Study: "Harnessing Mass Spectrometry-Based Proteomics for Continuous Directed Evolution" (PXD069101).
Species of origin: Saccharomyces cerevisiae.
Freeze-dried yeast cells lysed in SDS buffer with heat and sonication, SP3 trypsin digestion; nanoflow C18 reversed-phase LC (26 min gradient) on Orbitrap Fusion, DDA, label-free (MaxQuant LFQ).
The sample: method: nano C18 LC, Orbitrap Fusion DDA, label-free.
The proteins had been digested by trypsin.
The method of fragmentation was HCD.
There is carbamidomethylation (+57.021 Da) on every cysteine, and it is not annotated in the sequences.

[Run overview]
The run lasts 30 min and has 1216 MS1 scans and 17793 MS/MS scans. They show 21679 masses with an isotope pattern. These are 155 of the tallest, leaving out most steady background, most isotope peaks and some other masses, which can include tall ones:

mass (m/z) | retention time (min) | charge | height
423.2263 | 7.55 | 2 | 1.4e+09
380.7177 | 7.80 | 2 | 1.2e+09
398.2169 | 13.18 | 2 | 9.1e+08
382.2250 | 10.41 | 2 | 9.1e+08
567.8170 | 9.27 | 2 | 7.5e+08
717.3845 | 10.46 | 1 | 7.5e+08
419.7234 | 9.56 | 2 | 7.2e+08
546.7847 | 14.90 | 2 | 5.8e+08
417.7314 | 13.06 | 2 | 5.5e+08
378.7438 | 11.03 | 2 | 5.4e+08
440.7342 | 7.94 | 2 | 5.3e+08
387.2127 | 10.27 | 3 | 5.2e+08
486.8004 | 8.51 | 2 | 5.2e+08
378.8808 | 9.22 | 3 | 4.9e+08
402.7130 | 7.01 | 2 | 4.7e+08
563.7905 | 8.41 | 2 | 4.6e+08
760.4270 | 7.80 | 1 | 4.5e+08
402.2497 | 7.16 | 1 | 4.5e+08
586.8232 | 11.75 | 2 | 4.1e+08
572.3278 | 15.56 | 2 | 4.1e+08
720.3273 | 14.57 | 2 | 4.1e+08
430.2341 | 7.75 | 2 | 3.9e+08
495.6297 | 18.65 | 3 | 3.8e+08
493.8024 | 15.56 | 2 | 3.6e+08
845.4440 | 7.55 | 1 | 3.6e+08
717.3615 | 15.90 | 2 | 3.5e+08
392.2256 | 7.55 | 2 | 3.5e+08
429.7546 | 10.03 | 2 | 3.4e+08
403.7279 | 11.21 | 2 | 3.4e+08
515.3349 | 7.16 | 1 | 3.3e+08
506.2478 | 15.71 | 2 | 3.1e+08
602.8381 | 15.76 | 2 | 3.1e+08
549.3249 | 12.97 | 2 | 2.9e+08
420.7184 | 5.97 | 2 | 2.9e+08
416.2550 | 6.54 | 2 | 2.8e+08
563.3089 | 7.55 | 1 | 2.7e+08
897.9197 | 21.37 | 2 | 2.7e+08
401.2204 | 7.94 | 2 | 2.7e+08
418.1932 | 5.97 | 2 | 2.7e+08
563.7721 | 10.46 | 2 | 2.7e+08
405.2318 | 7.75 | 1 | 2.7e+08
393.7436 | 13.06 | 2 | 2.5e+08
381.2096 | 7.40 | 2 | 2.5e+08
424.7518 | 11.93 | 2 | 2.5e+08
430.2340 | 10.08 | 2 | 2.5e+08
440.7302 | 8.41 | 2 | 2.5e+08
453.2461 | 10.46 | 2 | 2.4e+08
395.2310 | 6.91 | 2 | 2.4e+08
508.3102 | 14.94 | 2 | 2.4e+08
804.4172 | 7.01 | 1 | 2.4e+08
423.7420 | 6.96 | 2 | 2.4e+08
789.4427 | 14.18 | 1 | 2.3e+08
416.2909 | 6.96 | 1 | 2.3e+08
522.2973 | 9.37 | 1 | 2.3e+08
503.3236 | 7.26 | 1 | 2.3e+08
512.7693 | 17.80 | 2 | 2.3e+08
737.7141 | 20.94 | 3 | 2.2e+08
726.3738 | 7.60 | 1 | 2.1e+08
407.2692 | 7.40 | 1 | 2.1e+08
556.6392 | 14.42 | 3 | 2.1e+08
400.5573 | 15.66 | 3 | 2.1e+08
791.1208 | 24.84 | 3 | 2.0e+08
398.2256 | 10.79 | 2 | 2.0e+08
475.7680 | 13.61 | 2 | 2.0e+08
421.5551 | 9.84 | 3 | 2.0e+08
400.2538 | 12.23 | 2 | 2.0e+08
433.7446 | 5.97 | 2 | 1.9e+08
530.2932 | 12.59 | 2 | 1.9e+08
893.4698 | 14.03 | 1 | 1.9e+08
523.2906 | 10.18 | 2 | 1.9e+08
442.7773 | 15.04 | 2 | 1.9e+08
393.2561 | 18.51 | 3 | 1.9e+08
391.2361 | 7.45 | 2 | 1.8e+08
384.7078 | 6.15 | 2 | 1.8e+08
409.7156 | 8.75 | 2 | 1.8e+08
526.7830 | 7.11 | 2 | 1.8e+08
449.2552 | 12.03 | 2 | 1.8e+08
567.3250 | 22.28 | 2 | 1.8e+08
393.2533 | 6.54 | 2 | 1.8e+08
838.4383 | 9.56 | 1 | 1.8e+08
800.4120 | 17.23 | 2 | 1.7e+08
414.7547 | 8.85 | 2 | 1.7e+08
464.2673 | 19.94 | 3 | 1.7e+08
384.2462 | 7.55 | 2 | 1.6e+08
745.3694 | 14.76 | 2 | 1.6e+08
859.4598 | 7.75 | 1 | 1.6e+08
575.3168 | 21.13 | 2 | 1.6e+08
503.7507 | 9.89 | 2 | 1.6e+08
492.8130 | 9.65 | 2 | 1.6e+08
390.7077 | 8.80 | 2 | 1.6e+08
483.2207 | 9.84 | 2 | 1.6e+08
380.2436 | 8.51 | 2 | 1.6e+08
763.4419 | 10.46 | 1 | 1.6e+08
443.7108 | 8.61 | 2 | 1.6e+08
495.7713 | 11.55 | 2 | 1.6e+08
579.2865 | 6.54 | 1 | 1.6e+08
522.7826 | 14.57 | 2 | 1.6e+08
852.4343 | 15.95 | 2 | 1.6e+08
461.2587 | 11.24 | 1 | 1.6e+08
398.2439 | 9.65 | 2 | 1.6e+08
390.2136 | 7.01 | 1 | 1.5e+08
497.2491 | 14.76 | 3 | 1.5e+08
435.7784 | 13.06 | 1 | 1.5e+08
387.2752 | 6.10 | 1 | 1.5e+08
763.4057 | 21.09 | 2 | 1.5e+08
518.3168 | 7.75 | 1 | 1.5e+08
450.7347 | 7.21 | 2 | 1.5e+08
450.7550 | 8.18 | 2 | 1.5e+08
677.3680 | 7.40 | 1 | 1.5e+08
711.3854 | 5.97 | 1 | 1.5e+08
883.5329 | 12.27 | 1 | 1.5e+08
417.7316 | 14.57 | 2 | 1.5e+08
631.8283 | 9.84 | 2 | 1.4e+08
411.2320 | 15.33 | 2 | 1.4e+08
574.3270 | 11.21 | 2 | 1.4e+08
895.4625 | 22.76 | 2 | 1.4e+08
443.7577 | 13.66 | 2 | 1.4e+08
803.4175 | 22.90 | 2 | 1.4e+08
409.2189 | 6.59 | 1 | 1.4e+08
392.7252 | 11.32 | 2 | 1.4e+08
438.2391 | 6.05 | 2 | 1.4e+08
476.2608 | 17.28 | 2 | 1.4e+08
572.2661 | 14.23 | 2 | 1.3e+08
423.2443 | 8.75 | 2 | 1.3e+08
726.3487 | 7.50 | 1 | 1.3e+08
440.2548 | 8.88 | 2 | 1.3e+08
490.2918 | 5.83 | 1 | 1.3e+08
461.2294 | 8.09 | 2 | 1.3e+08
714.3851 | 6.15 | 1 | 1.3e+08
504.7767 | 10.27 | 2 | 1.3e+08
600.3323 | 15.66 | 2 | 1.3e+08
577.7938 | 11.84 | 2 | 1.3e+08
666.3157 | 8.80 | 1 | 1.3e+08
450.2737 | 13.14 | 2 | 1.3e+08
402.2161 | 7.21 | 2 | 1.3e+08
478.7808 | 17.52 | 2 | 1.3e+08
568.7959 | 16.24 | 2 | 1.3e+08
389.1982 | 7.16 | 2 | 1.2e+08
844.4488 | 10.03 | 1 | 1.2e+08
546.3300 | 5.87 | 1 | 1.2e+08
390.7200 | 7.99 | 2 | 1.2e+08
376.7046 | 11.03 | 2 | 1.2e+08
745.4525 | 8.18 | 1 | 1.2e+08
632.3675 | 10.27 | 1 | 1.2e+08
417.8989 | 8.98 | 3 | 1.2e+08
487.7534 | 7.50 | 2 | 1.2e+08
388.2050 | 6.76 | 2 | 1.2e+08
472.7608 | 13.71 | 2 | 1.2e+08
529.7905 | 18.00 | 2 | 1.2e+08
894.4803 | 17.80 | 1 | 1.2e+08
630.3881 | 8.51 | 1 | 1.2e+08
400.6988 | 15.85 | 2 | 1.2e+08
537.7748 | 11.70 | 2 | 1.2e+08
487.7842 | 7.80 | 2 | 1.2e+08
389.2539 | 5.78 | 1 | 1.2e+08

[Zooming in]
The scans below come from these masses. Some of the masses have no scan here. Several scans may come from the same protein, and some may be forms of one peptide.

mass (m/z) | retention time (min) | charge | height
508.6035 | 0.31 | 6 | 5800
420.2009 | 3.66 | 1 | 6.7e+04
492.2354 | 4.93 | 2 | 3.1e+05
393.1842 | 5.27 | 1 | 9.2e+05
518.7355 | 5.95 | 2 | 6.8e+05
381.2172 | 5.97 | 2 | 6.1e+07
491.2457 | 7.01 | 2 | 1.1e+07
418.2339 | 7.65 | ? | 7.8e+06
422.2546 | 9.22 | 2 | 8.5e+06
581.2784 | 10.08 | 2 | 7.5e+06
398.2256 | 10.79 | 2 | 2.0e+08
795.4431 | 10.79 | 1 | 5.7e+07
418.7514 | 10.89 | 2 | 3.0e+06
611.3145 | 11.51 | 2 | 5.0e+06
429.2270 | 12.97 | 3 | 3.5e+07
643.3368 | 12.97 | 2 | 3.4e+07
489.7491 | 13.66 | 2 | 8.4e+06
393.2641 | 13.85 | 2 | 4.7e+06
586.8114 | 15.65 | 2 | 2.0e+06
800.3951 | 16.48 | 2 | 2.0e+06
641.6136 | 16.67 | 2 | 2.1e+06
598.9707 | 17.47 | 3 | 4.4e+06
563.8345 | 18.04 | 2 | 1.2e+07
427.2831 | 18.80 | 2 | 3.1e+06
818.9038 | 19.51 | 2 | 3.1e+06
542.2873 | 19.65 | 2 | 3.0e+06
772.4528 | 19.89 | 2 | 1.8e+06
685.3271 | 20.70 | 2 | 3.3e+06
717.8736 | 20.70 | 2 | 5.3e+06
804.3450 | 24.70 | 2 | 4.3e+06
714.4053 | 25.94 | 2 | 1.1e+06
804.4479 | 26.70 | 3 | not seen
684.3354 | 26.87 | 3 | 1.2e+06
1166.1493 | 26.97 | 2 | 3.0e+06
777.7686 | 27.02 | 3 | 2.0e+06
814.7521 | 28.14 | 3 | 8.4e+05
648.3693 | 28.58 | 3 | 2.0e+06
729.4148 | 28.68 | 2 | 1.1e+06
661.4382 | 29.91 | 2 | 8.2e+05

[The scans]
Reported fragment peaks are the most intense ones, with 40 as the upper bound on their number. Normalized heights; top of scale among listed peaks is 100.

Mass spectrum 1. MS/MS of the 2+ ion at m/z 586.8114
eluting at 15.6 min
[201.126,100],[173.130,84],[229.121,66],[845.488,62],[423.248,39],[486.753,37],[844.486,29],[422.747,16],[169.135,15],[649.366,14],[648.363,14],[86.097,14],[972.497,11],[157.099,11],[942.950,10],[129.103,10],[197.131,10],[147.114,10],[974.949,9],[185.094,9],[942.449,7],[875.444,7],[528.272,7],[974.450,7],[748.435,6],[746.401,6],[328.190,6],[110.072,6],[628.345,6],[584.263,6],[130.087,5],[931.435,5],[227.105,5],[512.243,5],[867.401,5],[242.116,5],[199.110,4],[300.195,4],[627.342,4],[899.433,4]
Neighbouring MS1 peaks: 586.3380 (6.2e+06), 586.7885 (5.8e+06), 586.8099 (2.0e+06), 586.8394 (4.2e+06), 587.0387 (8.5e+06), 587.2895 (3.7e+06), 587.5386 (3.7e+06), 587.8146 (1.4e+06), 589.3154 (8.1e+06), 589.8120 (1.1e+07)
Ion assignments: immonium L/I = 86.097 | y1-H2O = 129.103 | y1-NH3 = 130.087 | y1 = 147.114 | a2 = 173.130 | int. PE-CO = 199.110 | b2 = 201.126 | int. PE = 227.105 | y8^2+ = 486.753 | int. PEDEL = 584.263 | y6 = 746.401 | y7 = 875.444 | y8 = 972.497
Putative IDs: {"SLPEDELIEK": 0.75}
Source protein: D-3-phosphoglycerate dehydrogenase 2 (SER33, P40510), if the peptide is right

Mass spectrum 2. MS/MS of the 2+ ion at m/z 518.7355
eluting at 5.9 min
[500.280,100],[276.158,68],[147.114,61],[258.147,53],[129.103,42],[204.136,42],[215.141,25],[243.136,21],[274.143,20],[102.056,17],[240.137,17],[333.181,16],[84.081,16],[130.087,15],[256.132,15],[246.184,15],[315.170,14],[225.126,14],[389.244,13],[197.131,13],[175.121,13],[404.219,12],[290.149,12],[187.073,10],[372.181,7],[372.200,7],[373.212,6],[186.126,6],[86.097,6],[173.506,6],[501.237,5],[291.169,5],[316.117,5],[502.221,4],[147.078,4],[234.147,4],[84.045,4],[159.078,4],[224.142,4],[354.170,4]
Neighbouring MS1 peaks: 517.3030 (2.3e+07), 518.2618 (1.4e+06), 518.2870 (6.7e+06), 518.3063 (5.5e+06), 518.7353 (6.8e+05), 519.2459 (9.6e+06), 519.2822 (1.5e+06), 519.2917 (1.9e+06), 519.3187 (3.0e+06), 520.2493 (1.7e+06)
Ion assignments: immonium K-NH3 = 84.081 | y1-H2O = 129.103 | y1-NH3 = 130.087 | a2 = 147.078 | y1 = 147.114
Putative IDs: {"SSDNSASSGPK": 0.60}
Source protein: Glutamine--tRNA ligase (GLN4, P13188), if the peptide is right

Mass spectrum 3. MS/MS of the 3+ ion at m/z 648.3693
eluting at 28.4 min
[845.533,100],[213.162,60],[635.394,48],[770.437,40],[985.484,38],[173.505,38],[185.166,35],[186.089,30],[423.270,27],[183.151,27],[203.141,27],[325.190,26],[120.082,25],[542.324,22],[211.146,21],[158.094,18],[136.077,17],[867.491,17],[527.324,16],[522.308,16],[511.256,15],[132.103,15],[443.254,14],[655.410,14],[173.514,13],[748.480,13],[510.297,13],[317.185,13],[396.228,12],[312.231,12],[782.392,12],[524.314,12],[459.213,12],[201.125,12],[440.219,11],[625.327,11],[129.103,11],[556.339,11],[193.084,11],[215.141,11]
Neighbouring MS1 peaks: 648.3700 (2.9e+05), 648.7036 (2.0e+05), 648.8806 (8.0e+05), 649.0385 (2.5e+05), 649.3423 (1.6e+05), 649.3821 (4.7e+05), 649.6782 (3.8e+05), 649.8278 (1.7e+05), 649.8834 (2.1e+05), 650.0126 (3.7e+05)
Ion assignments: immonium F = 120.082 | immonium Y = 136.077 | y1-NH3 = 158.094 | int. GAG = 186.089 | y7^2+ = 423.270 | y4 = 522.308 | y5 = 635.394 | y6 = 748.480 | b7-H2O = 782.392 | y7 = 845.533 | b10 = 985.484
Putative IDs: {"VYHEATVGAGLPIISFLR": 0.90}
Source protein: Homoserine dehydrogenase (HOM6, P31116)

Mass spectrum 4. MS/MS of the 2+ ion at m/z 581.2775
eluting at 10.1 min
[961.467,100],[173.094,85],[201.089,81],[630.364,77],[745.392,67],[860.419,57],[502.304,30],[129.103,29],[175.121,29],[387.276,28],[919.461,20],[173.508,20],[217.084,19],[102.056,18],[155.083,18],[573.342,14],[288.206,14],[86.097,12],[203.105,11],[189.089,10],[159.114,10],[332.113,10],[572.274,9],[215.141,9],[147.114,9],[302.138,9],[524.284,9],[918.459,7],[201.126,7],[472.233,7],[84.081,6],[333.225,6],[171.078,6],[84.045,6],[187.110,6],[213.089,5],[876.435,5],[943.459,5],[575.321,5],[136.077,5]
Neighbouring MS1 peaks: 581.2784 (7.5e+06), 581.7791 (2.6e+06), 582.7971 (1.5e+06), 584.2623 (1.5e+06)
Ion assignments: immonium E-H2O = 84.045 | immonium L/I = 86.097 | immonium E = 102.056 | a2 = 173.094 | y1 = 175.121 | int. TD-CO = 189.089 | b2 = 201.089 | int. TD = 217.084 | y2 = 288.206 | b3 = 302.138 | int. TDD = 332.113 | y3 = 387.276 | y9-H2O^2+ = 472.233 | y4 = 502.304 | prec-H2O^2+ = 572.274 | y5 = 573.342 | y6 = 630.364 | y7 = 745.392 | y8 = 860.419 | y9-H2O = 943.459 | y9 = 961.467
Putative IDs: {"AETDDGADVIR": 0.99}
Source protein: Protein transport protein SEC23 (SEC23, P15303)

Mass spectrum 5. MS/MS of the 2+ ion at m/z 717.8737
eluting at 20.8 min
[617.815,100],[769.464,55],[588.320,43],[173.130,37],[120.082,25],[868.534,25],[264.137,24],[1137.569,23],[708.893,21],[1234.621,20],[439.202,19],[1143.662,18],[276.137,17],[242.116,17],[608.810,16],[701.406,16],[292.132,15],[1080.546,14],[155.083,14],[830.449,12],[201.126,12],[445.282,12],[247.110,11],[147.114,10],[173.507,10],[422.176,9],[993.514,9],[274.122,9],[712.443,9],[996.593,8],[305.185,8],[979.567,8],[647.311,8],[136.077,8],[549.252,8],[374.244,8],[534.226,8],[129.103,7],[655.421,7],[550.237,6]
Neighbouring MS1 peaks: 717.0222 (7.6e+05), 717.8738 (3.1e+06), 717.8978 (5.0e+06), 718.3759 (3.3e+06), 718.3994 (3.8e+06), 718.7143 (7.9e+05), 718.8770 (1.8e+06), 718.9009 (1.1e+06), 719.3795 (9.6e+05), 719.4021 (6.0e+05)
Ion assignments: y1-H2O = 129.103 | immonium Y = 136.077 | y1 = 147.114 | int. PG = 155.083 | a2 = 173.130 | b2 = 201.126 | int. PGS = 242.116 | y3 = 305.185 | int. PGSYE = 534.226 | y5 = 588.320 | y11-H2O^2+ = 608.810 | y11^2+ = 617.815 | int. PGSYEL = 647.311 | y6 = 701.406 | y7 = 830.449 | y8 = 993.514 | y9 = 1080.546 | y10 = 1137.569 | y11 = 1234.621
Putative IDs: {"TVPGSYELPWGTK": 0.99}
Source protein: 6,7-dimethyl-8-ribityllumazine synthase (RIB4, P50861)

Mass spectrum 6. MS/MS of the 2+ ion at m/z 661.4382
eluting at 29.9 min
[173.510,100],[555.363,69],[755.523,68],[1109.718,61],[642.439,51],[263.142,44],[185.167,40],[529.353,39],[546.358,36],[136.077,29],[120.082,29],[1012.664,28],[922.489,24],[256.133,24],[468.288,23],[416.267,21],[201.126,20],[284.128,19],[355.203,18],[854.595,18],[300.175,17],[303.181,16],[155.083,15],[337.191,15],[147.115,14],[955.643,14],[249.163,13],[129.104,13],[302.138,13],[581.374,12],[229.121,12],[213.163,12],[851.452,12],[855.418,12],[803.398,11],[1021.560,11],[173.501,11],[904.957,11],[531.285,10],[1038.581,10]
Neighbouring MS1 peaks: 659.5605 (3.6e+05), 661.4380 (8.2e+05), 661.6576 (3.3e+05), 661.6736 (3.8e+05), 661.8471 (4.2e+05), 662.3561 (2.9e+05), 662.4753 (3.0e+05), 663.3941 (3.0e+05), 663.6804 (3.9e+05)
Ion assignments: int. PG = 155.083 | a2 = 185.167 | int. TV = 201.126 | b2 = 213.163 | int. PGT = 256.133 | y3 = 303.181 | int. VPGT = 355.203 | y4 = 416.267 | b5 = 468.288 | y5 = 529.353 | y11-H2O^2+ = 546.358 | y11^2+ = 555.363 | int. PGTVLI = 581.374 | y6 = 642.439 | y7 = 755.523 | y8 = 854.595 | y9 = 955.643 | y10 = 1012.664 | y11 = 1109.718
Putative IDs: {"LVPGTVLILLAGR": 0.99}
Source protein: Large ribosomal subunit protein eL6A (RPL6A, Q02326) (or a close relative)

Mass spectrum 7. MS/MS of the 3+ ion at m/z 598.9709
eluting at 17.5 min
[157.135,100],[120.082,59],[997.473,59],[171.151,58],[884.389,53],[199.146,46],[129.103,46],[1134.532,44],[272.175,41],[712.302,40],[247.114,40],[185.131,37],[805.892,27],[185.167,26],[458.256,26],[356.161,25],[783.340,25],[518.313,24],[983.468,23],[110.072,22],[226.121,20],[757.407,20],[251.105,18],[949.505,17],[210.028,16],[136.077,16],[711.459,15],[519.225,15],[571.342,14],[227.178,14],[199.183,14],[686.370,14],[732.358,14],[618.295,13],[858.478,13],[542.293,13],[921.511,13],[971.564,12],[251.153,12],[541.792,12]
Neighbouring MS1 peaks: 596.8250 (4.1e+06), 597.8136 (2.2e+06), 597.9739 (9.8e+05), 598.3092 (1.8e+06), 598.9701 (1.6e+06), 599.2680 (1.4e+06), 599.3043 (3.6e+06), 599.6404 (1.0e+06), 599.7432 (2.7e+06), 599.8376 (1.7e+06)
Ion assignments: immonium H = 110.072 | immonium F = 120.082 | immonium Y = 136.077 | a2 = 157.135 | b2 = 185.131 | y3 = 356.161 | y4 = 519.225 | y5 = 618.295 | y13^2+ = 732.358 | y14^2+ = 805.892 | y10 = 1134.532
Putative IDs: {"ALFSNKPTNGFVYHEA": 0.90}
Source protein: Homoserine dehydrogenase (HOM6, P31116)

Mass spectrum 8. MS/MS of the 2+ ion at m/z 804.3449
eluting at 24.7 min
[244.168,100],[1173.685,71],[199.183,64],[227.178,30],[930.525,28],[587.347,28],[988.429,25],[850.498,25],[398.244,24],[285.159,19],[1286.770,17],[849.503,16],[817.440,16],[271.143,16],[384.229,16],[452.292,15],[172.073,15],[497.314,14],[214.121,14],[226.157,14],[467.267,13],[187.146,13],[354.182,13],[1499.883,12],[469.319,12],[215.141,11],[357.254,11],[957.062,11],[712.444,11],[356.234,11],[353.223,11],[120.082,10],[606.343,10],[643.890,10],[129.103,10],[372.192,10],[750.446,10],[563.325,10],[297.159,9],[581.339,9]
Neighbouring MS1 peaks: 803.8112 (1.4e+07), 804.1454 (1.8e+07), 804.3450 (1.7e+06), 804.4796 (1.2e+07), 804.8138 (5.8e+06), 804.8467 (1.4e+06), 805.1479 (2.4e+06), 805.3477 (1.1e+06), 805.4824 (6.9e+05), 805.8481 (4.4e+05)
Ion assignments: immonium F = 120.082 | y7 = 988.429
Putative IDs: {"FDDEIYENFMER": 0.60}
Source protein: Protein PBDC1 homolog (YPL225W, Q08971), if the peptide is right

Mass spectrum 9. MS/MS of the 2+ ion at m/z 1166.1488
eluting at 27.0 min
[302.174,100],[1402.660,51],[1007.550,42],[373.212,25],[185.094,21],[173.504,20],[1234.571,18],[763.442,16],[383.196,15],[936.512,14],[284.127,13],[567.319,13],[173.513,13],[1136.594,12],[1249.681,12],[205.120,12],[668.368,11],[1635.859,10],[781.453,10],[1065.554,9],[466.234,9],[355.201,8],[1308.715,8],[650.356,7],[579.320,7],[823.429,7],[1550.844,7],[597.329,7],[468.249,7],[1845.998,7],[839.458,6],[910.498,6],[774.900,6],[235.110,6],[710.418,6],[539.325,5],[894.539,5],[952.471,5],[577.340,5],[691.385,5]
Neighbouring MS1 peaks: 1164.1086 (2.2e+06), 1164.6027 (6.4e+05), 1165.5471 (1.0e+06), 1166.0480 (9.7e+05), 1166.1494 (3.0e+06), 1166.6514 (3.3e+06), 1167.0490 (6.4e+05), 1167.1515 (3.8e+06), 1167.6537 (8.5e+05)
Ion assignments: int. PS = 185.094 | y2 = 205.120 | int. PDA = 284.127 | y3 = 302.174 | y4-H2O = 355.201 | y4 = 373.212 | int. PDAV = 383.196 | b5 = 468.249 | a6 = 539.325 | b6 = 567.319 | y11-H2O^2+ = 597.329 | b7-H2O = 650.356 | b7 = 668.368 | b8-H2O = 763.442 | b8 = 781.453 | b9 = 894.539 | y9-H2O = 936.512 | y10-H2O = 1065.554 | y12 = 1308.715 | y14 = 1550.844 | b15 = 1635.859 | b17 = 1845.998
Putative IDs: {"ALPDAVTIIEPKEEEPILAPSV": 0.99}
Source protein: Small ribosomal subunit protein uS3 (RPS3, P05750)

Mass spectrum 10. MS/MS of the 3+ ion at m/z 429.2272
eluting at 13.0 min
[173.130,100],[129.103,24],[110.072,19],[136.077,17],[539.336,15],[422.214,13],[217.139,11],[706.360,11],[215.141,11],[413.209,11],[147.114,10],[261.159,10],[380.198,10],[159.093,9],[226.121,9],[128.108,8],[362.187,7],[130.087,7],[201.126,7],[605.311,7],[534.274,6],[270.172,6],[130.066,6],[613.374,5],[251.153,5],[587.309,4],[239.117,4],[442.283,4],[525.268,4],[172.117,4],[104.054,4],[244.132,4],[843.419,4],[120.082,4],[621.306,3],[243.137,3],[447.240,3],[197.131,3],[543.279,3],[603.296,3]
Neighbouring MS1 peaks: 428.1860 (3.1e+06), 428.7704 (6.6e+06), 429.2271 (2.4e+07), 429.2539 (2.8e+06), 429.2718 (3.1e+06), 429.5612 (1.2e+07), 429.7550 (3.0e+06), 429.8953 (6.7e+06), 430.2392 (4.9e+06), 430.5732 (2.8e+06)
Ion assignments: immonium H = 110.072 | y1-H2O = 129.103 | y1-NH3 = 130.087 | y1 = 147.114 | immonium W = 159.093 | a2 = 173.130 | b2 = 201.126 | int. IE-CO = 215.141 | int. HT = 239.117 | int. IE = 243.137 | y2-NH3 = 244.132 | int. LH = 251.153 | y2 = 261.159 | int. ELH-H2O = 362.187 | int. ELH = 380.198 | y7-H2O^2+ = 413.209 | y7^2+ = 422.214 | y3 = 447.240 | y9-H2O^2+ = 534.274 | y9^2+ = 543.279 | y5 = 605.311 | y6 = 706.360 | y7 = 843.419
Putative IDs: {"SIELHTGTWNK": 0.99}
Source protein: D-3-phosphoglycerate dehydrogenase 2 (SER33, P40510) (or a close relative)

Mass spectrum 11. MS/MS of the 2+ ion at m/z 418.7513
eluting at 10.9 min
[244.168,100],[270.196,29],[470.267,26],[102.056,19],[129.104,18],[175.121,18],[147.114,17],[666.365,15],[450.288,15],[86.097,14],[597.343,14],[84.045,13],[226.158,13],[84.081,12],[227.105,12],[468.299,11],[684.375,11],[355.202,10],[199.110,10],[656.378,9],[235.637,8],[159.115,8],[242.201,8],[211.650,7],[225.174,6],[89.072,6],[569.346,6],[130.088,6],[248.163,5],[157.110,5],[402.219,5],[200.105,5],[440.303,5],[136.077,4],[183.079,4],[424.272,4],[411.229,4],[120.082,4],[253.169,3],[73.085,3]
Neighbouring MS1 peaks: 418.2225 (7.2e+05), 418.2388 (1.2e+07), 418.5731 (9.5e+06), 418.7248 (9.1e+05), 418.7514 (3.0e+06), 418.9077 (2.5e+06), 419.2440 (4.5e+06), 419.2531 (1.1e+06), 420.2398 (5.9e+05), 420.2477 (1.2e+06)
Ion assignments: immonium Q-NH3 = 84.045 | immonium K-NH3 = 84.081 | immonium L/I = 86.097 | y1-H2O = 129.104 | y1-NH3 = 130.088 | immonium Y = 136.077 | y1 = 147.114 | b2-NH3 = 183.079 | b2 = 200.105 | y2 = 248.163 | y3 = 411.229
Putative IDs: {"AQLLYTK": 0.90}
Source protein: D-amino-acid N-acetyltransferase HPA3 (HPA3, P39979)

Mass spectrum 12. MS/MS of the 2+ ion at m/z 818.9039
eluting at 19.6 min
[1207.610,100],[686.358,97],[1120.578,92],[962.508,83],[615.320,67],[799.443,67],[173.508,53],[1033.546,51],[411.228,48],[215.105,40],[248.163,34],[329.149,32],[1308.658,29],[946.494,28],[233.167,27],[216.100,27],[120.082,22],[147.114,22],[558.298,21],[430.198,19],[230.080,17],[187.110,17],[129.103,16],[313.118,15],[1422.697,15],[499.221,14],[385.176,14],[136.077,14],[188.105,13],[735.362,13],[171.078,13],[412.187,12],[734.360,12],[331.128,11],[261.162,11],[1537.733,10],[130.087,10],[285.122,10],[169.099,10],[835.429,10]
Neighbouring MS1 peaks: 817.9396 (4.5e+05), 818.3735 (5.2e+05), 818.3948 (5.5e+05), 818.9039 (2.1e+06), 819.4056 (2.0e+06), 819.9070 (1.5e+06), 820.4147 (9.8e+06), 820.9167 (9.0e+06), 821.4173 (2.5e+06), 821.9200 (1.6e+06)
Ion assignments: immonium F = 120.082 | y1-H2O = 129.103 | y1-NH3 = 130.087 | immonium Y = 136.077 | y1 = 147.114 | a2 = 187.110 | int. NT-CO = 188.105 | b2 = 215.105 | int. NT = 216.100 | int. DN = 230.080 | y2 = 248.163 | int. DNT-H2O = 313.118 | b3 = 329.149 | int. DNT = 331.128 | y3 = 411.228 | b4-H2O = 412.187 | b4 = 430.198 | b5-H2O = 499.221 | y4 = 558.298 | y5 = 615.320 | y6 = 686.358 | y7 = 799.443 | y8 = 962.508 | y9 = 1033.546 | y10 = 1120.578 | y11 = 1207.610 | y12 = 1308.658 | y13 = 1422.697 | y14 = 1537.733
Putative IDs: {"VDNTSSAYIAGFYTK": 0.99}
Source protein: Homoserine dehydrogenase (HOM6, P31116)

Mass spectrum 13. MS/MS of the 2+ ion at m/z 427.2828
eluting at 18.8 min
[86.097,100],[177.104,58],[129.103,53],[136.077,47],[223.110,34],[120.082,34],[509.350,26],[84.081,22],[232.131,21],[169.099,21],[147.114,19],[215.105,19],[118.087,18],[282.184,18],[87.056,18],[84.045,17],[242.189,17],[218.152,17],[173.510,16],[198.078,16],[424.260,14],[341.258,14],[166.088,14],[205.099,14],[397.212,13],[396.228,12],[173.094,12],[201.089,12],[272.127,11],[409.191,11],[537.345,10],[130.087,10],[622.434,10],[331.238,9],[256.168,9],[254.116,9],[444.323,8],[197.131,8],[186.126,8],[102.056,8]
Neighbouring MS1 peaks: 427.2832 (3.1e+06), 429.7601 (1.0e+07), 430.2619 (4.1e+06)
Ion assignments: immonium K-NH3 = 84.081 | immonium L/I = 86.097 | immonium N = 87.056 | y1 = 118.087 | y2-NH3 = 215.105 | y2 = 232.131 | b2 = 242.189 | int. PAI = 282.184 | b3 = 341.258 | int. PAIN = 396.228 | b5 = 509.350 | b6 = 622.434
Putative IDs: {"LKVPAINV": 0.98}
Source protein: Adenosylhomocysteinase (SAH1, P39954)

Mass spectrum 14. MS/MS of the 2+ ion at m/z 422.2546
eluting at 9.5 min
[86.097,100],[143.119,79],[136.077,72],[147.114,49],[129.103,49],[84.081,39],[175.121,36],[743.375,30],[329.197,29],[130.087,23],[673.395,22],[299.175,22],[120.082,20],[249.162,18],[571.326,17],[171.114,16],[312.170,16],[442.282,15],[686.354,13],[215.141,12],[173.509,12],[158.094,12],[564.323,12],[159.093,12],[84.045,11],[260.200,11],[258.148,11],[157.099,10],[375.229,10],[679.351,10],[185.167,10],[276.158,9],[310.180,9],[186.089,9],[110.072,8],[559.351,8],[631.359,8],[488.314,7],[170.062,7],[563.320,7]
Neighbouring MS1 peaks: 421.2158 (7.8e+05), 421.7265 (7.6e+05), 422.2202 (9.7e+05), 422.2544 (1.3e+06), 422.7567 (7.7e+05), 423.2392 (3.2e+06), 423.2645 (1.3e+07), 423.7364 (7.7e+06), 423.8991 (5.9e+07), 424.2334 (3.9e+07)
Ion assignments: immonium E-H2O = 84.045 | immonium K-NH3 = 84.081 | immonium L/I = 86.097 | y1-H2O = 129.103 | y1-NH3 = 130.087 | a2 = 143.119 | y1 = 147.114 | b2 = 171.114 | y2-H2O = 258.148 | y2 = 276.158 | int. NAL = 299.175 | y3 = 375.229 | y4 = 488.314 | y5 = 559.351 | y6 = 673.395
Putative IDs: {"AVNALVEK": 0.99}
Source protein: Uroporphyrinogen-III C-methyltransferase (MET1, P36150)

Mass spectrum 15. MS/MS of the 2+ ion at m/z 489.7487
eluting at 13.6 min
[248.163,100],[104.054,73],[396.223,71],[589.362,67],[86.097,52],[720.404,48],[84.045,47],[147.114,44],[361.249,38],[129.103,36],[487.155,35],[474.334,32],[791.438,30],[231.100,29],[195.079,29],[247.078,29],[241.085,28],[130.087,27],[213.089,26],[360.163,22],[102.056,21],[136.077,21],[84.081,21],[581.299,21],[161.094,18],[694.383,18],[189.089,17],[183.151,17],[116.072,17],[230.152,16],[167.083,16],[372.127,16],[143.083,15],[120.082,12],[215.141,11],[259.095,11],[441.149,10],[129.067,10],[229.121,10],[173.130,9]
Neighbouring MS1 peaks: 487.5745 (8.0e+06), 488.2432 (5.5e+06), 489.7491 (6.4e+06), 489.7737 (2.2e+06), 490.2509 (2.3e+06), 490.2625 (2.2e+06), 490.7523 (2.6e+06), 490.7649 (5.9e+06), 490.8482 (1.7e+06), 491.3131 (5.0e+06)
Ion assignments: immonium E-H2O = 84.045 | immonium K-NH3 = 84.081 | immonium L/I = 86.097 | a1 = 102.056 | immonium M = 104.054 | y1-H2O = 129.103 | y1-NH3 = 130.087 | y1 = 147.114 | int. IT = 215.141 | int. DL = 229.121 | y2-H2O = 230.152 | a2 = 231.100 | b2-H2O = 241.085 | int. MD = 247.078 | y2 = 248.163 | b2 = 259.095 | int. MDL = 360.163 | y3 = 361.249 | b3-H2O = 372.127 | y4 = 474.334 | b4-H2O = 487.155 | y5 = 589.362 | y6 = 720.404
Putative IDs: {"EEMDLITK": 0.99}
Source protein: Obg-like ATPase 1 (OLA1, P38219)

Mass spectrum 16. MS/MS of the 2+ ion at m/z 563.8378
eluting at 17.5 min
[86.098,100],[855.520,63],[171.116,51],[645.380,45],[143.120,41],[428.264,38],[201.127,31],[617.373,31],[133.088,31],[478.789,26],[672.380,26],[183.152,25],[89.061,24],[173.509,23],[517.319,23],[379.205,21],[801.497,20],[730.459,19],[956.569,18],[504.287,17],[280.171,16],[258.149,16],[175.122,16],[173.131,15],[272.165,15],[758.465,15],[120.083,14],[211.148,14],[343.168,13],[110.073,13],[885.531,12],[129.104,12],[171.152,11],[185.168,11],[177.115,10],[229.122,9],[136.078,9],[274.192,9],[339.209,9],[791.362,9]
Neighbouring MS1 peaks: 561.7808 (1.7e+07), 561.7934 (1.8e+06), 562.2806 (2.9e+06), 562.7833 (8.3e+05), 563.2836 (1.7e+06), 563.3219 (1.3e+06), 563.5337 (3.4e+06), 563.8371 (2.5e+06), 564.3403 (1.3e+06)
Ion assignments: immonium L/I = 86.098 | a2 = 143.120 | b2 = 171.116 | int. VT-CO = 173.131 | y1 = 175.122 | int. PI-CO = 183.152 | int. VT = 201.127 | int. PI = 211.148 | b3 = 272.165 | int. PIQ = 339.209 | y8^2+ = 428.264 | y9^2+ = 478.789 | y5 = 517.319 | y6 = 645.380 | y7 = 758.465 | y8 = 855.520 | y9 = 956.569
Putative IDs: {"AVTPIQALASR": 0.99}
Source protein: Endoplasmic reticulum transmembrane protein 1 (YET1, P35723)

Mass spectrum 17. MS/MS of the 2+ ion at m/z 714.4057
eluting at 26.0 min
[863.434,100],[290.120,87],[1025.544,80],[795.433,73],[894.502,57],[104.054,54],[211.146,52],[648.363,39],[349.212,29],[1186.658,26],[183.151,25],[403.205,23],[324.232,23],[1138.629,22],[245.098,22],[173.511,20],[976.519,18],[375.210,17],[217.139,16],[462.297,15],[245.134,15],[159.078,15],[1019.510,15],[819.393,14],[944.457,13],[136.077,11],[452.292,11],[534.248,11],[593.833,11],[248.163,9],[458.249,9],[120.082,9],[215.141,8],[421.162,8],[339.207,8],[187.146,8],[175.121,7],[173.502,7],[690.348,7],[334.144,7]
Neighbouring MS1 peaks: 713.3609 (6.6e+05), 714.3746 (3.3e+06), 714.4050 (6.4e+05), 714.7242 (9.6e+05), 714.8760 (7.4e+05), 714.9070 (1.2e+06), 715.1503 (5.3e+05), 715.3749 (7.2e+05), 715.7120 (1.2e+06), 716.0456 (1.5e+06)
Ion assignments: immonium F = 120.082 | y1 = 175.121 | b4 = 339.207 | b5 = 452.292 | y10^2+ = 593.833 | y7 = 863.434 | y8 = 976.519 | y10 = 1186.658
Putative IDs: {"GALPIIPEFVESR": 0.90}
Source protein: Uroporphyrinogen-III C-methyltransferase (MET1, P36150)

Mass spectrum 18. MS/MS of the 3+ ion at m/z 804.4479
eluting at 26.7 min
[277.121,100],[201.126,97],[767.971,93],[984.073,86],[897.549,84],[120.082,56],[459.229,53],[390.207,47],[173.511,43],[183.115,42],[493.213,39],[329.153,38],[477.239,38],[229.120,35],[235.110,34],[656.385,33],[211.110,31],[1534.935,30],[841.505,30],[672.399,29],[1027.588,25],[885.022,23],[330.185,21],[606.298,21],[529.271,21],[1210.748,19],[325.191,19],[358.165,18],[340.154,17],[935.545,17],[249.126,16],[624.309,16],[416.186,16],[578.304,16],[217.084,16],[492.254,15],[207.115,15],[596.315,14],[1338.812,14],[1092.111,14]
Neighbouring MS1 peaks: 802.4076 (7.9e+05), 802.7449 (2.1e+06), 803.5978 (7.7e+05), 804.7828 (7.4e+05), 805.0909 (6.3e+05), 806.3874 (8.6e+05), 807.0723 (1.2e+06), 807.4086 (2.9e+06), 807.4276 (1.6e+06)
Ion assignments: immonium F = 120.082 | a2 = 201.126 | int. SF-CO = 207.115 | b2-H2O = 211.110 | int. ES = 217.084 | b2 = 229.120 | int. SF = 235.110 | int. PVQ = 325.191 | b3-H2O = 340.154 | b3 = 358.165 | y6 = 672.399 | y14^2+ = 767.971 | y15^2+ = 841.505 | y16^2+ = 885.022 | y8 = 897.549 | y17^2+ = 935.545 | y18^2+ = 984.073 | y19^2+ = 1027.588 | y20^2+ = 1092.111 | y11 = 1210.748 | y12 = 1338.812 | y14 = 1534.935
Putative IDs: {"EVESPTSFPVQSLIPKPLESVK": 0.99}
Source protein: Homoserine dehydrogenase (HOM6, P31116)

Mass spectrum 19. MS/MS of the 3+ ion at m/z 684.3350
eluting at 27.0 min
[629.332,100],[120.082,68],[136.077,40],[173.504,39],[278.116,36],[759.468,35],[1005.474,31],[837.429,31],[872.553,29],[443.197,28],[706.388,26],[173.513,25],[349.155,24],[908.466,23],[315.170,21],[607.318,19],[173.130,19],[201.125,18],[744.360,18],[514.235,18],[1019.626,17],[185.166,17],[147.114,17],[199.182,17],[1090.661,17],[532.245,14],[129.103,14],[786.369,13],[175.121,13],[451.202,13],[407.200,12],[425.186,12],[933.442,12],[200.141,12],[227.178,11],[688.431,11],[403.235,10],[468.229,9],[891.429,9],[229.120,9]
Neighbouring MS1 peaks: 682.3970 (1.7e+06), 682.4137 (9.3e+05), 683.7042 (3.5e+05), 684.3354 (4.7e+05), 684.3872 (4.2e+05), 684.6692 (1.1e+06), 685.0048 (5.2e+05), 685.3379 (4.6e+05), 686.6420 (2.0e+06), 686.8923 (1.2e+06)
Ion assignments: immonium F = 120.082 | y1 = 175.121 | a3 = 200.141 | y5^2+ = 315.170 | y3 = 403.235 | y5 = 629.332 | y6 = 744.360 | b9 = 786.369 | y7 = 891.429 | b10 = 933.442 | y8 = 1005.474
Putative IDs: {"VAGGSGLDEFINFDPEVER": 0.90}
Source protein: Acetolactate synthase catalytic subunit, mitochondrial (ILV2, P07342)

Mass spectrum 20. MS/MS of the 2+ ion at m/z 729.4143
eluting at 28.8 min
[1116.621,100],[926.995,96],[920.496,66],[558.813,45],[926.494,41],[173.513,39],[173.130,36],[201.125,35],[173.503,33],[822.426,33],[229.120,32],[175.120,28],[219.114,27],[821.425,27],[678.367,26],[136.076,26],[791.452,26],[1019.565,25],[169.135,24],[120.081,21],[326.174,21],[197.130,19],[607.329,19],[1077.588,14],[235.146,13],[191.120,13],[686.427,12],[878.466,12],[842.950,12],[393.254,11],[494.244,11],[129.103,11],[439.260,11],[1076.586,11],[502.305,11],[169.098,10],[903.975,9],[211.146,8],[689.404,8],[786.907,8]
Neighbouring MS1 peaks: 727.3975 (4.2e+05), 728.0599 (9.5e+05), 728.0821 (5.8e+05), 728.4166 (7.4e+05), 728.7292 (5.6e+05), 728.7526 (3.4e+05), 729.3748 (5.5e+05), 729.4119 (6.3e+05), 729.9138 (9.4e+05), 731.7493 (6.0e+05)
Ion assignments: int. PV-CO = 169.135 | y1 = 175.120 | int. PV = 197.130 | a2 = 201.125 | int. IP = 211.146 | b2 = 229.120 | int. DIP = 326.174 | b4 = 439.260 | y4 = 494.244 | y10^2+ = 558.813 | y5 = 607.329 | y6 = 678.367 | y7 = 791.452 | y8 = 920.496 | y9 = 1019.565 | y10 = 1116.621
Putative IDs: {"IDIPVELALMTSR": 0.99}
Source protein: Glutamine-dependent NAD(+) synthetase (QNS1, P38795)

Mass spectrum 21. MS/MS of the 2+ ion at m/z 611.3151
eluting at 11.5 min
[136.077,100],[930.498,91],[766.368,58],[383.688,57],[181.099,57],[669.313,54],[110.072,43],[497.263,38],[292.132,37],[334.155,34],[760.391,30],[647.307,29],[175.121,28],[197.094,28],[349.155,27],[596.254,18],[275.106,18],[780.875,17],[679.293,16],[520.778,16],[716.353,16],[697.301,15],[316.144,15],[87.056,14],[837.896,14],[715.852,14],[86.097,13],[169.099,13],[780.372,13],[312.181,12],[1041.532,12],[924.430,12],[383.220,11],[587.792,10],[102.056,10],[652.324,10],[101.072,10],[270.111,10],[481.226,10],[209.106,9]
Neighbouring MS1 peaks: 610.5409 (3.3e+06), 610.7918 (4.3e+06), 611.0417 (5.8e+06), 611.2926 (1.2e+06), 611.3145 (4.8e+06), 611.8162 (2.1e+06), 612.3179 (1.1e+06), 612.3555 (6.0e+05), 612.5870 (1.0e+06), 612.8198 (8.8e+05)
Ion assignments: immonium L/I = 86.097 | immonium N = 87.056 | immonium Q = 101.072 | immonium E = 102.056 | immonium Y = 136.077 | b2-NH3 = 275.106 | b2 = 292.132 | b3 = 349.155 | y9-H2O^2+ = 520.778 | y5 = 647.307 | y6 = 760.391 | y8 = 930.498 | y9-NH3 = 1041.532
Putative IDs: {"YQGLINEQEK": 0.90}
Source protein: Endoplasmic reticulum transmembrane protein 1 (YET1, P35723)

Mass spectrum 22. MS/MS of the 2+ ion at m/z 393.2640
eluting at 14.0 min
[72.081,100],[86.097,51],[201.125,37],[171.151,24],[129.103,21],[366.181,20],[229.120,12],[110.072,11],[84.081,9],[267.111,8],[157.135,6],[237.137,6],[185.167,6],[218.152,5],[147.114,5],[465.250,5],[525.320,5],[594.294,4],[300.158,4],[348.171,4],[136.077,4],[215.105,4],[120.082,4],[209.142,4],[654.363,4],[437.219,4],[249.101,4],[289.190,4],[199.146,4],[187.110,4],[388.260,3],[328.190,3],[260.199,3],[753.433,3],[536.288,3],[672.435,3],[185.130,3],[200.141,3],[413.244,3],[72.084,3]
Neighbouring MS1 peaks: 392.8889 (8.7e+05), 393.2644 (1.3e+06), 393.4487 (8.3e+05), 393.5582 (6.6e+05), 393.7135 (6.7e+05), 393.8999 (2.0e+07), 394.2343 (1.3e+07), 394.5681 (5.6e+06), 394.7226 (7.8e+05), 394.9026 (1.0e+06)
Ion assignments: immonium V = 72.081 | immonium K-NH3 = 84.081 | immonium L/I = 86.097 | y1-H2O = 129.103 | y1 = 147.114 | a2 = 157.135 | b2 = 185.130 | int. EV-CO = 201.125 | int. EV = 229.120 | y2 = 260.199 | int. AEV = 300.158 | b4 = 413.244 | y6 = 672.435
Putative IDs: {"LAEVLIK": 0.75, "LAEVLLK": 0.15, "LLDAILK": 0.05}
Source protein: Glutamine--tRNA ligase (GLN4, P13188) (or a close relative)

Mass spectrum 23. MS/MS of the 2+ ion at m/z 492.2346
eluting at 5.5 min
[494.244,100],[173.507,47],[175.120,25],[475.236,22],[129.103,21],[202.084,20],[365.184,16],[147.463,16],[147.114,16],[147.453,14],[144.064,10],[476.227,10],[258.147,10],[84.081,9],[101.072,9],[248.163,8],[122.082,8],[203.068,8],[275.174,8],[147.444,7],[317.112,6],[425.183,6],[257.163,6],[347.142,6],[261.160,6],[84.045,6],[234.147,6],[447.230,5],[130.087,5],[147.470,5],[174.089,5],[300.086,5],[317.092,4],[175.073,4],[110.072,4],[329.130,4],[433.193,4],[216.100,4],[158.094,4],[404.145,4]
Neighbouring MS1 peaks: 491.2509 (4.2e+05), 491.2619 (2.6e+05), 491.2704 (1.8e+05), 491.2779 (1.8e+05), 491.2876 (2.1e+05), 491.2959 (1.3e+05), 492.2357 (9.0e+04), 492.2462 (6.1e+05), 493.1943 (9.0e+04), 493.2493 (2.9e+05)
Ion assignments: none made
Putative IDs: unidentified

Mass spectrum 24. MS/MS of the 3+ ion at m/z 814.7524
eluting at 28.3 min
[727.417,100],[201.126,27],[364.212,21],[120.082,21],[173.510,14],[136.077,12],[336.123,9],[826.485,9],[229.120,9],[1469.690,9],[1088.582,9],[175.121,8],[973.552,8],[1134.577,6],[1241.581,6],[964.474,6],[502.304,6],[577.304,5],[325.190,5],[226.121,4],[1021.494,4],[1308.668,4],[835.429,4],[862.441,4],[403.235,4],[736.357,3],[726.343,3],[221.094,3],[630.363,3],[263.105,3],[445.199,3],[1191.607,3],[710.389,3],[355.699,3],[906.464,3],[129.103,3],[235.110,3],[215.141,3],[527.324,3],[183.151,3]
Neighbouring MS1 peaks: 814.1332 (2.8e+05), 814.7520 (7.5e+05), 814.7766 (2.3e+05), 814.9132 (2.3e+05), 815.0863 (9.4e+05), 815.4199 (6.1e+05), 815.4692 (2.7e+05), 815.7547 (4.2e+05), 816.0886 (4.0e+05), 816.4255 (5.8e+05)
Ion assignments: immonium F = 120.082 | immonium Y = 136.077 | y1 = 175.121 | a2 = 201.126 | int. IT = 215.141 | int. GY = 221.094 | int. PQ = 226.121 | b2 = 229.120 | int. DF-CO = 235.110 | int. DF = 263.105 | int. VPQ = 325.190 | int. GYD = 336.123 | y6-NH3^2+ = 355.699 | y6^2+ = 364.212 | y3 = 403.235 | b4 = 445.199 | y4 = 502.304 | y5 = 630.363 | y6-NH3 = 710.389 | b13-H2O^2+ = 726.343 | y6 = 727.417 | b6 = 736.357 | y7 = 826.485 | b7 = 835.429 | b8 = 964.474 | y8 = 973.552 | b9 = 1021.494 | y9 = 1088.582 | b10 = 1134.577 | b11 = 1191.607 | y11 = 1308.668 | b13 = 1469.690
Putative IDs: {"DITDYKVEGIGYDFVPQVLDR": 0.99}
Source protein: Cystathionine beta-synthase (CYS4, P32582)

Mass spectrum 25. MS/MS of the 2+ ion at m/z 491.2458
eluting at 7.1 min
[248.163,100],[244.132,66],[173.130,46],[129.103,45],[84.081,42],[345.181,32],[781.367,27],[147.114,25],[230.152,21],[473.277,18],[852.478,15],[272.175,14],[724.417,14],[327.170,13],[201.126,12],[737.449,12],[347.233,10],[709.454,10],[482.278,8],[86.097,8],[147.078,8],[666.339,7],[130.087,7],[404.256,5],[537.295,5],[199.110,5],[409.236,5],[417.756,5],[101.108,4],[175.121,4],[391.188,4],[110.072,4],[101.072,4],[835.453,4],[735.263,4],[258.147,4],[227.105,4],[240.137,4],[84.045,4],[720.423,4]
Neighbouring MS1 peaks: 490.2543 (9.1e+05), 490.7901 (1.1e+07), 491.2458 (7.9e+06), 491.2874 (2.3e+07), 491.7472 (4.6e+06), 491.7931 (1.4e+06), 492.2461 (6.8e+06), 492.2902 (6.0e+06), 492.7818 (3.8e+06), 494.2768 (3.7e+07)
Ion assignments: immonium E-H2O = 84.045 | immonium L/I = 86.097 | immonium Q = 101.072 | immonium H = 110.072 | a2 = 173.130 | y1 = 175.121 | b2 = 201.126 | y2 = 272.175 | y6^2+ = 391.188 | y3 = 409.236 | y4 = 537.295 | y5 = 666.339 | y6 = 781.367
Putative IDs: {"SIDEQHPR": 0.99}
Source protein: Pyruvate decarboxylase isozyme 1 (PDC1, P06169) (or a close relative)

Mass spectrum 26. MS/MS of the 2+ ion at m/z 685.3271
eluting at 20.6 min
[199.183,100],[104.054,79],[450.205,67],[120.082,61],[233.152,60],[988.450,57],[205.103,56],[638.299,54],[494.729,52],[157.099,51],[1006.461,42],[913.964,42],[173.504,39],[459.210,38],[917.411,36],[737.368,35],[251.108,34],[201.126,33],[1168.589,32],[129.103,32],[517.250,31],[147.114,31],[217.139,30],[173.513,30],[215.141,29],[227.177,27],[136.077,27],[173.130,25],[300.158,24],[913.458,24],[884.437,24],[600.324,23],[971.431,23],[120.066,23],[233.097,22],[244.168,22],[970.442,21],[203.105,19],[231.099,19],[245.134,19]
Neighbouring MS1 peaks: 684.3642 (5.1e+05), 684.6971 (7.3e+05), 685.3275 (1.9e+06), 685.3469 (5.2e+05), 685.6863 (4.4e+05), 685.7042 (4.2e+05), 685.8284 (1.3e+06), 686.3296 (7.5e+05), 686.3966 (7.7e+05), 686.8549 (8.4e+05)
Ion assignments: immonium M = 104.054 | y1 = 120.066 | y2-H2O = 215.141 | y2 = 233.152 | b5 = 517.250 | b9-H2O = 917.411 | b10-H2O = 988.450 | b10 = 1006.461
Putative IDs: {"MSANISETTAMIT": 0.90}
Source protein: Pyruvate decarboxylase isozyme 1 (PDC1, P06169) (or a close relative)

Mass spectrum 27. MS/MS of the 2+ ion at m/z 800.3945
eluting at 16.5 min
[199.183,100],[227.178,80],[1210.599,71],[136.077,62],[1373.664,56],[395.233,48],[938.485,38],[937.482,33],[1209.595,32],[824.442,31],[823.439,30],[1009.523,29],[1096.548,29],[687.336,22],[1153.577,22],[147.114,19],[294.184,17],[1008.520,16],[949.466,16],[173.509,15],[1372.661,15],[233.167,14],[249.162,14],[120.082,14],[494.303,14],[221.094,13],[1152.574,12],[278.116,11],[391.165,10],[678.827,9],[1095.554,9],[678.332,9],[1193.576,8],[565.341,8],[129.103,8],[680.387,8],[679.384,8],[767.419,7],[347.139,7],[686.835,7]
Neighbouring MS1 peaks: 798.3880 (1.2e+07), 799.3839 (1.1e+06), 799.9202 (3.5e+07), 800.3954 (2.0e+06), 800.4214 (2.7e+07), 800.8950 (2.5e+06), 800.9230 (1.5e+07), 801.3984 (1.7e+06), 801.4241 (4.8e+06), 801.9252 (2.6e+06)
Ion assignments: immonium F = 120.082 | y1-H2O = 129.103 | y1 = 147.114 | a2 = 233.167 | y9 = 949.466 | y10 = 1096.548
Putative IDs: {"IFNEFSTSQANDVK": 0.55}
Source protein: Homoserine dehydrogenase (HOM6, P31116), if the peptide is right

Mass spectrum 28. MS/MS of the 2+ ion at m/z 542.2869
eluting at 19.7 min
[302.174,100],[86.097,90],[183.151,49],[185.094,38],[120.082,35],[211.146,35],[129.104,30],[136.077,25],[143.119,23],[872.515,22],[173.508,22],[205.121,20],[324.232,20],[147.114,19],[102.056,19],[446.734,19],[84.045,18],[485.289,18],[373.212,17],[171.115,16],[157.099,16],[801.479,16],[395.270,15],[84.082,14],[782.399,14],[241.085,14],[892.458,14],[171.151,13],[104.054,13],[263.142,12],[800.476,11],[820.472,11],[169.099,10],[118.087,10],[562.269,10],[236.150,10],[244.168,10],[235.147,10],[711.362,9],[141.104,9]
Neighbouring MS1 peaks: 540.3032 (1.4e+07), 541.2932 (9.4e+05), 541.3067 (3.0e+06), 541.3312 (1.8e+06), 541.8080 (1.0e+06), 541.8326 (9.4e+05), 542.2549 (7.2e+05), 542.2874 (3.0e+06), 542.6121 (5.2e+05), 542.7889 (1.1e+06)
Compared with scan 9, the neutral mass is about 1247.72 Da lighter. Shared peaks include scan 9's y2, y3 and y4.
Ion assignments: immonium E-H2O = 84.045 | immonium L/I = 86.097 | a1 = 102.056 | y1 = 118.087 | y2 = 205.121 | b2-H2O = 241.085 | y3 = 302.174 | int. PIL = 324.232 | y4 = 373.212 | int. PILA = 395.270 | b6 = 711.362 | b7 = 782.399
Putative IDs: {"EEEPILAPSV": 0.75}
Source protein: Small ribosomal subunit protein uS3 (RPS3, P05750), if the peptide is right

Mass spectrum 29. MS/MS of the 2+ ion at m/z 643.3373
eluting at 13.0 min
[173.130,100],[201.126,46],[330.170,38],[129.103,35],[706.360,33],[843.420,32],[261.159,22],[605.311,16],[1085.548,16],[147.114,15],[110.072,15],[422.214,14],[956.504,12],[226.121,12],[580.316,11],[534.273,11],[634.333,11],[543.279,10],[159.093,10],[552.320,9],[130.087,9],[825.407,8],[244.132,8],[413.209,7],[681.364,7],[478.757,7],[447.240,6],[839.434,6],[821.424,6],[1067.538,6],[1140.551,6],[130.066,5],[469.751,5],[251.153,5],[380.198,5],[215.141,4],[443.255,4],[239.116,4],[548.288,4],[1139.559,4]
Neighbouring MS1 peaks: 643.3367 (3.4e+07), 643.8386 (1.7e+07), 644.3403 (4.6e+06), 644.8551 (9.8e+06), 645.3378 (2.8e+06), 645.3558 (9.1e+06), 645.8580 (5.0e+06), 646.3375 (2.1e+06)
Same neutral mass as scan 10, at another charge and at about the same time. Recurring here: scan 10's y1, y2, y3, y5, y6, y7, y7^2+ and y9^2+.
Ion assignments: immonium H = 110.072 | y1-H2O = 129.103 | y1-NH3 = 130.087 | y1 = 147.114 | immonium W = 159.093 | a2 = 173.130 | b2 = 201.126 | int. HT = 239.116 | y2-NH3 = 244.132 | int. LH = 251.153 | y2 = 261.159 | b3 = 330.170 | int. ELH = 380.198 | y7-H2O^2+ = 413.209 | y7^2+ = 422.214 | b4 = 443.255 | y3 = 447.240 | y8-H2O^2+ = 469.751 | y8^2+ = 478.757 | y9-H2O^2+ = 534.273 | y9^2+ = 543.279 | y4 = 548.288 | a5 = 552.320 | b5 = 580.316 | y5 = 605.311 | prec-H2O^2+ = 634.333 | b6 = 681.364 | y6 = 706.360 | b8-H2O = 821.424 | y7-H2O = 825.407 | b8 = 839.434 | y7 = 843.420 | y8 = 956.504 | y9-H2O = 1067.538 | y9 = 1085.548 | b10 = 1139.559
Putative IDs: {"SIELHTGTWNK": 0.99}
Source protein: D-3-phosphoglycerate dehydrogenase 2 (SER33, P40510) (or a close relative)

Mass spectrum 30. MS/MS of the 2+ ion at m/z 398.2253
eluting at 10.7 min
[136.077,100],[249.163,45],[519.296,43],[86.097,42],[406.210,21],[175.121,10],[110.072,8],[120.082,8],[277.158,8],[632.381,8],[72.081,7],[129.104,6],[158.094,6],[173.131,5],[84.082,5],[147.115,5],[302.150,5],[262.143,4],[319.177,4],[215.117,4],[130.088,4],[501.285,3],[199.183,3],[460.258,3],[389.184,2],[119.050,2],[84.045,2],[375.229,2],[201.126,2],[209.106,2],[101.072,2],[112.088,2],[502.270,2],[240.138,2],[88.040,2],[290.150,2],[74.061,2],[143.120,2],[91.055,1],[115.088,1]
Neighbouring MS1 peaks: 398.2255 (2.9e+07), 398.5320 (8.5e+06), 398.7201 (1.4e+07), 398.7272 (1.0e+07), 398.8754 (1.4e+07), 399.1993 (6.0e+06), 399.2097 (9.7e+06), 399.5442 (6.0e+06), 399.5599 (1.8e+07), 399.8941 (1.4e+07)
Ion assignments: immonium L/I = 86.097 | immonium R-NH3 = 112.088 | immonium Y = 136.077 | y1-NH3 = 158.094 | int. LS-CO = 173.131 | y1 = 175.121 | int. LS = 201.126 | y2-NH3 = 215.117 | a2 = 249.163 | b2 = 277.158 | y3-NH3 = 302.150 | y3 = 319.177 | y4-NH3 = 389.184 | y4 = 406.210 | y5-H2O = 501.285 | y5-NH3 = 502.270 | y5 = 519.296 | y6 = 632.381
Putative IDs: {"YLLSSGR": 0.99}
Source protein: Adenosylhomocysteinase (SAH1, P39954)

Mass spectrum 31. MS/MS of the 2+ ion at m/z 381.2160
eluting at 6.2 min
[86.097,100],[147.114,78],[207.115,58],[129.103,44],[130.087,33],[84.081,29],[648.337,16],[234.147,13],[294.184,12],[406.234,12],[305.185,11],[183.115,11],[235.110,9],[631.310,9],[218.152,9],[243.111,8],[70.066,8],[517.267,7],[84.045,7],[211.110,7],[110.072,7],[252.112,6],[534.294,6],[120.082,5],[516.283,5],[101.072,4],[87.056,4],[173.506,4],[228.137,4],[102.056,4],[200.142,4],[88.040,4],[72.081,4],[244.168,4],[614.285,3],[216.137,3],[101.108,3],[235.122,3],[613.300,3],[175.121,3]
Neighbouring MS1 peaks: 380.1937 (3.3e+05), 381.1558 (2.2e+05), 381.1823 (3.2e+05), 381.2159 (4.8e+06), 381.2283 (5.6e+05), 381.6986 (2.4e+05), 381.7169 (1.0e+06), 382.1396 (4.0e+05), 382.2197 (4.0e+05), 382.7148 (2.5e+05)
Ion assignments: immonium Q-NH3 = 84.045 | immonium K-NH3 = 84.081 | immonium L/I = 86.097 | immonium N = 87.056 | immonium Q = 101.072 | immonium K = 101.108 | y1-H2O = 129.103 | y1-NH3 = 130.087 | y1 = 147.114 | a2 = 200.142 | b2-NH3 = 211.110 | y2 = 218.152 | b2 = 228.137 | int. NQ = 243.111 | y3 = 305.185 | y4 = 406.234 | y5-H2O = 516.283 | y5-NH3 = 517.267 | y5 = 534.294 | y6-NH3 = 631.310 | y6 = 648.337
Putative IDs: {"LNQTSAK": 0.99}
Source protein: D-3-phosphoglycerate dehydrogenase 2 (SER33, P40510) (or a close relative)

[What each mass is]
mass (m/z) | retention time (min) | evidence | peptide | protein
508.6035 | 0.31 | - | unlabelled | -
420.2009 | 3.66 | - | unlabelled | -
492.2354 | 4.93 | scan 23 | unlabelled | -
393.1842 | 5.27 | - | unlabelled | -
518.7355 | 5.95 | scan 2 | SSDNSASSGPK (uncertain) | GLN4, if the peptide is right
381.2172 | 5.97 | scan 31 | LNQTSAK | SER33 (or a close relative)
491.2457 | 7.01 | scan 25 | SIDEQHPR | PDC1 (or a close relative)
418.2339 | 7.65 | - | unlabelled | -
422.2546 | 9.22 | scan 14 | AVNALVEK | MET1
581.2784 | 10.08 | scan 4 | AETDDGADVIR | SEC23
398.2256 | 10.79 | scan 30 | YLLSSGR | SAH1
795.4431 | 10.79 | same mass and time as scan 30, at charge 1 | YLLSSGR | SAH1
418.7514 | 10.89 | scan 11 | AQLLYTK | HPA3
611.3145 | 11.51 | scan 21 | YQGLINEQEK | YET1
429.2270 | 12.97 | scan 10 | SIELHTGTWNK | SER33 (or a close relative)
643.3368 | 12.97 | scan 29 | SIELHTGTWNK | SER33 (or a close relative)
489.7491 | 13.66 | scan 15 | EEMDLITK | OLA1
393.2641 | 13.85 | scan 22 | LAEVLIK (I or L uncertain) | GLN4 (or a close relative)
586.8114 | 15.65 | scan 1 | SLPEDELIEK (uncertain) | SER33, if the peptide is right
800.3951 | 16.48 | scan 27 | IFNEFSTSQANDVK (uncertain) | HOM6, if the peptide is right
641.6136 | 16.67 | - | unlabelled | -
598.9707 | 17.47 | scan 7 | ALFSNKPTNGFVYHEA | HOM6
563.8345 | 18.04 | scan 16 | AVTPIQALASR | YET1
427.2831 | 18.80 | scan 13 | LKVPAINV | SAH1
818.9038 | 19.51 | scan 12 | VDNTSSAYIAGFYTK | HOM6
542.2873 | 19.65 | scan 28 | EEEPILAPSV (uncertain) | RPS3, if the peptide is right
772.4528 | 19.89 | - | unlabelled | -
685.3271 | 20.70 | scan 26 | MSANISETTAMIT | PDC1 (or a close relative)
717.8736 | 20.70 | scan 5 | TVPGSYELPWGTK | RIB4
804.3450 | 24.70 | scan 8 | FDDEIYENFMER (uncertain) | YPL225W, if the peptide is right
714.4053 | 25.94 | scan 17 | GALPIIPEFVESR | MET1
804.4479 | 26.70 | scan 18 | EVESPTSFPVQSLIPKPLESVK | HOM6
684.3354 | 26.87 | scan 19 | VAGGSGLDEFINFDPEVER | ILV2
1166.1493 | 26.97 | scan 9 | ALPDAVTIIEPKEEEPILAPSV | RPS3
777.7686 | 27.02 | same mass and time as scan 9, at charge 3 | ALPDAVTIIEPKEEEPILAPSV | RPS3
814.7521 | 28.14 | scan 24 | DITDYKVEGIGYDFVPQVLDR | CYS4
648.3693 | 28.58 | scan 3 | VYHEATVGAGLPIISFLR | HOM6
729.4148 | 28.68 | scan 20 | IDIPVELALMTSR | QNS1
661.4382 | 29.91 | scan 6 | LVPGTVLILLAGR | RPL6A (or a close relative)

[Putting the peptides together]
- Scans 3, 7, 12 and 18: 4 peptides of Homoserine dehydrogenase (HOM6, P31116). These scans cover residues 90-104, 129-157 and 234-255 of its 359 residues. Scan 27 may belong here too.
- Scans 10, 29 and 31: 2 peptides of D-3-phosphoglycerate dehydrogenase 2 (SER33, P40510). These scans cover residues 178-188 and 456-462 of its 469 residues. Each could also come from a close relative. Scan 1 may belong here too.
- Scans 13 and 30: 2 peptides of Adenosylhomocysteinase (SAH1, P39954). These scans cover residues 176-183 and 331-337 of its 449 residues.
- Scans 14 and 17: 2 peptides of Uroporphyrinogen-III C-methyltransferase (MET1, P36150). These scans cover residues 473-485 and 555-562 of its 593 residues.
- Scans 16 and 21: 2 peptides of Endoplasmic reticulum transmembrane protein 1 (YET1, P35723). These scans cover residues 88-98 and 131-140 of its 206 residues.
- Scans 25 and 26: 2 peptides of Pyruvate decarboxylase isozyme 1 (PDC1, P06169). These scans cover residues 128-140 and 251-258 of its 563 residues. Each could also come from a close relative.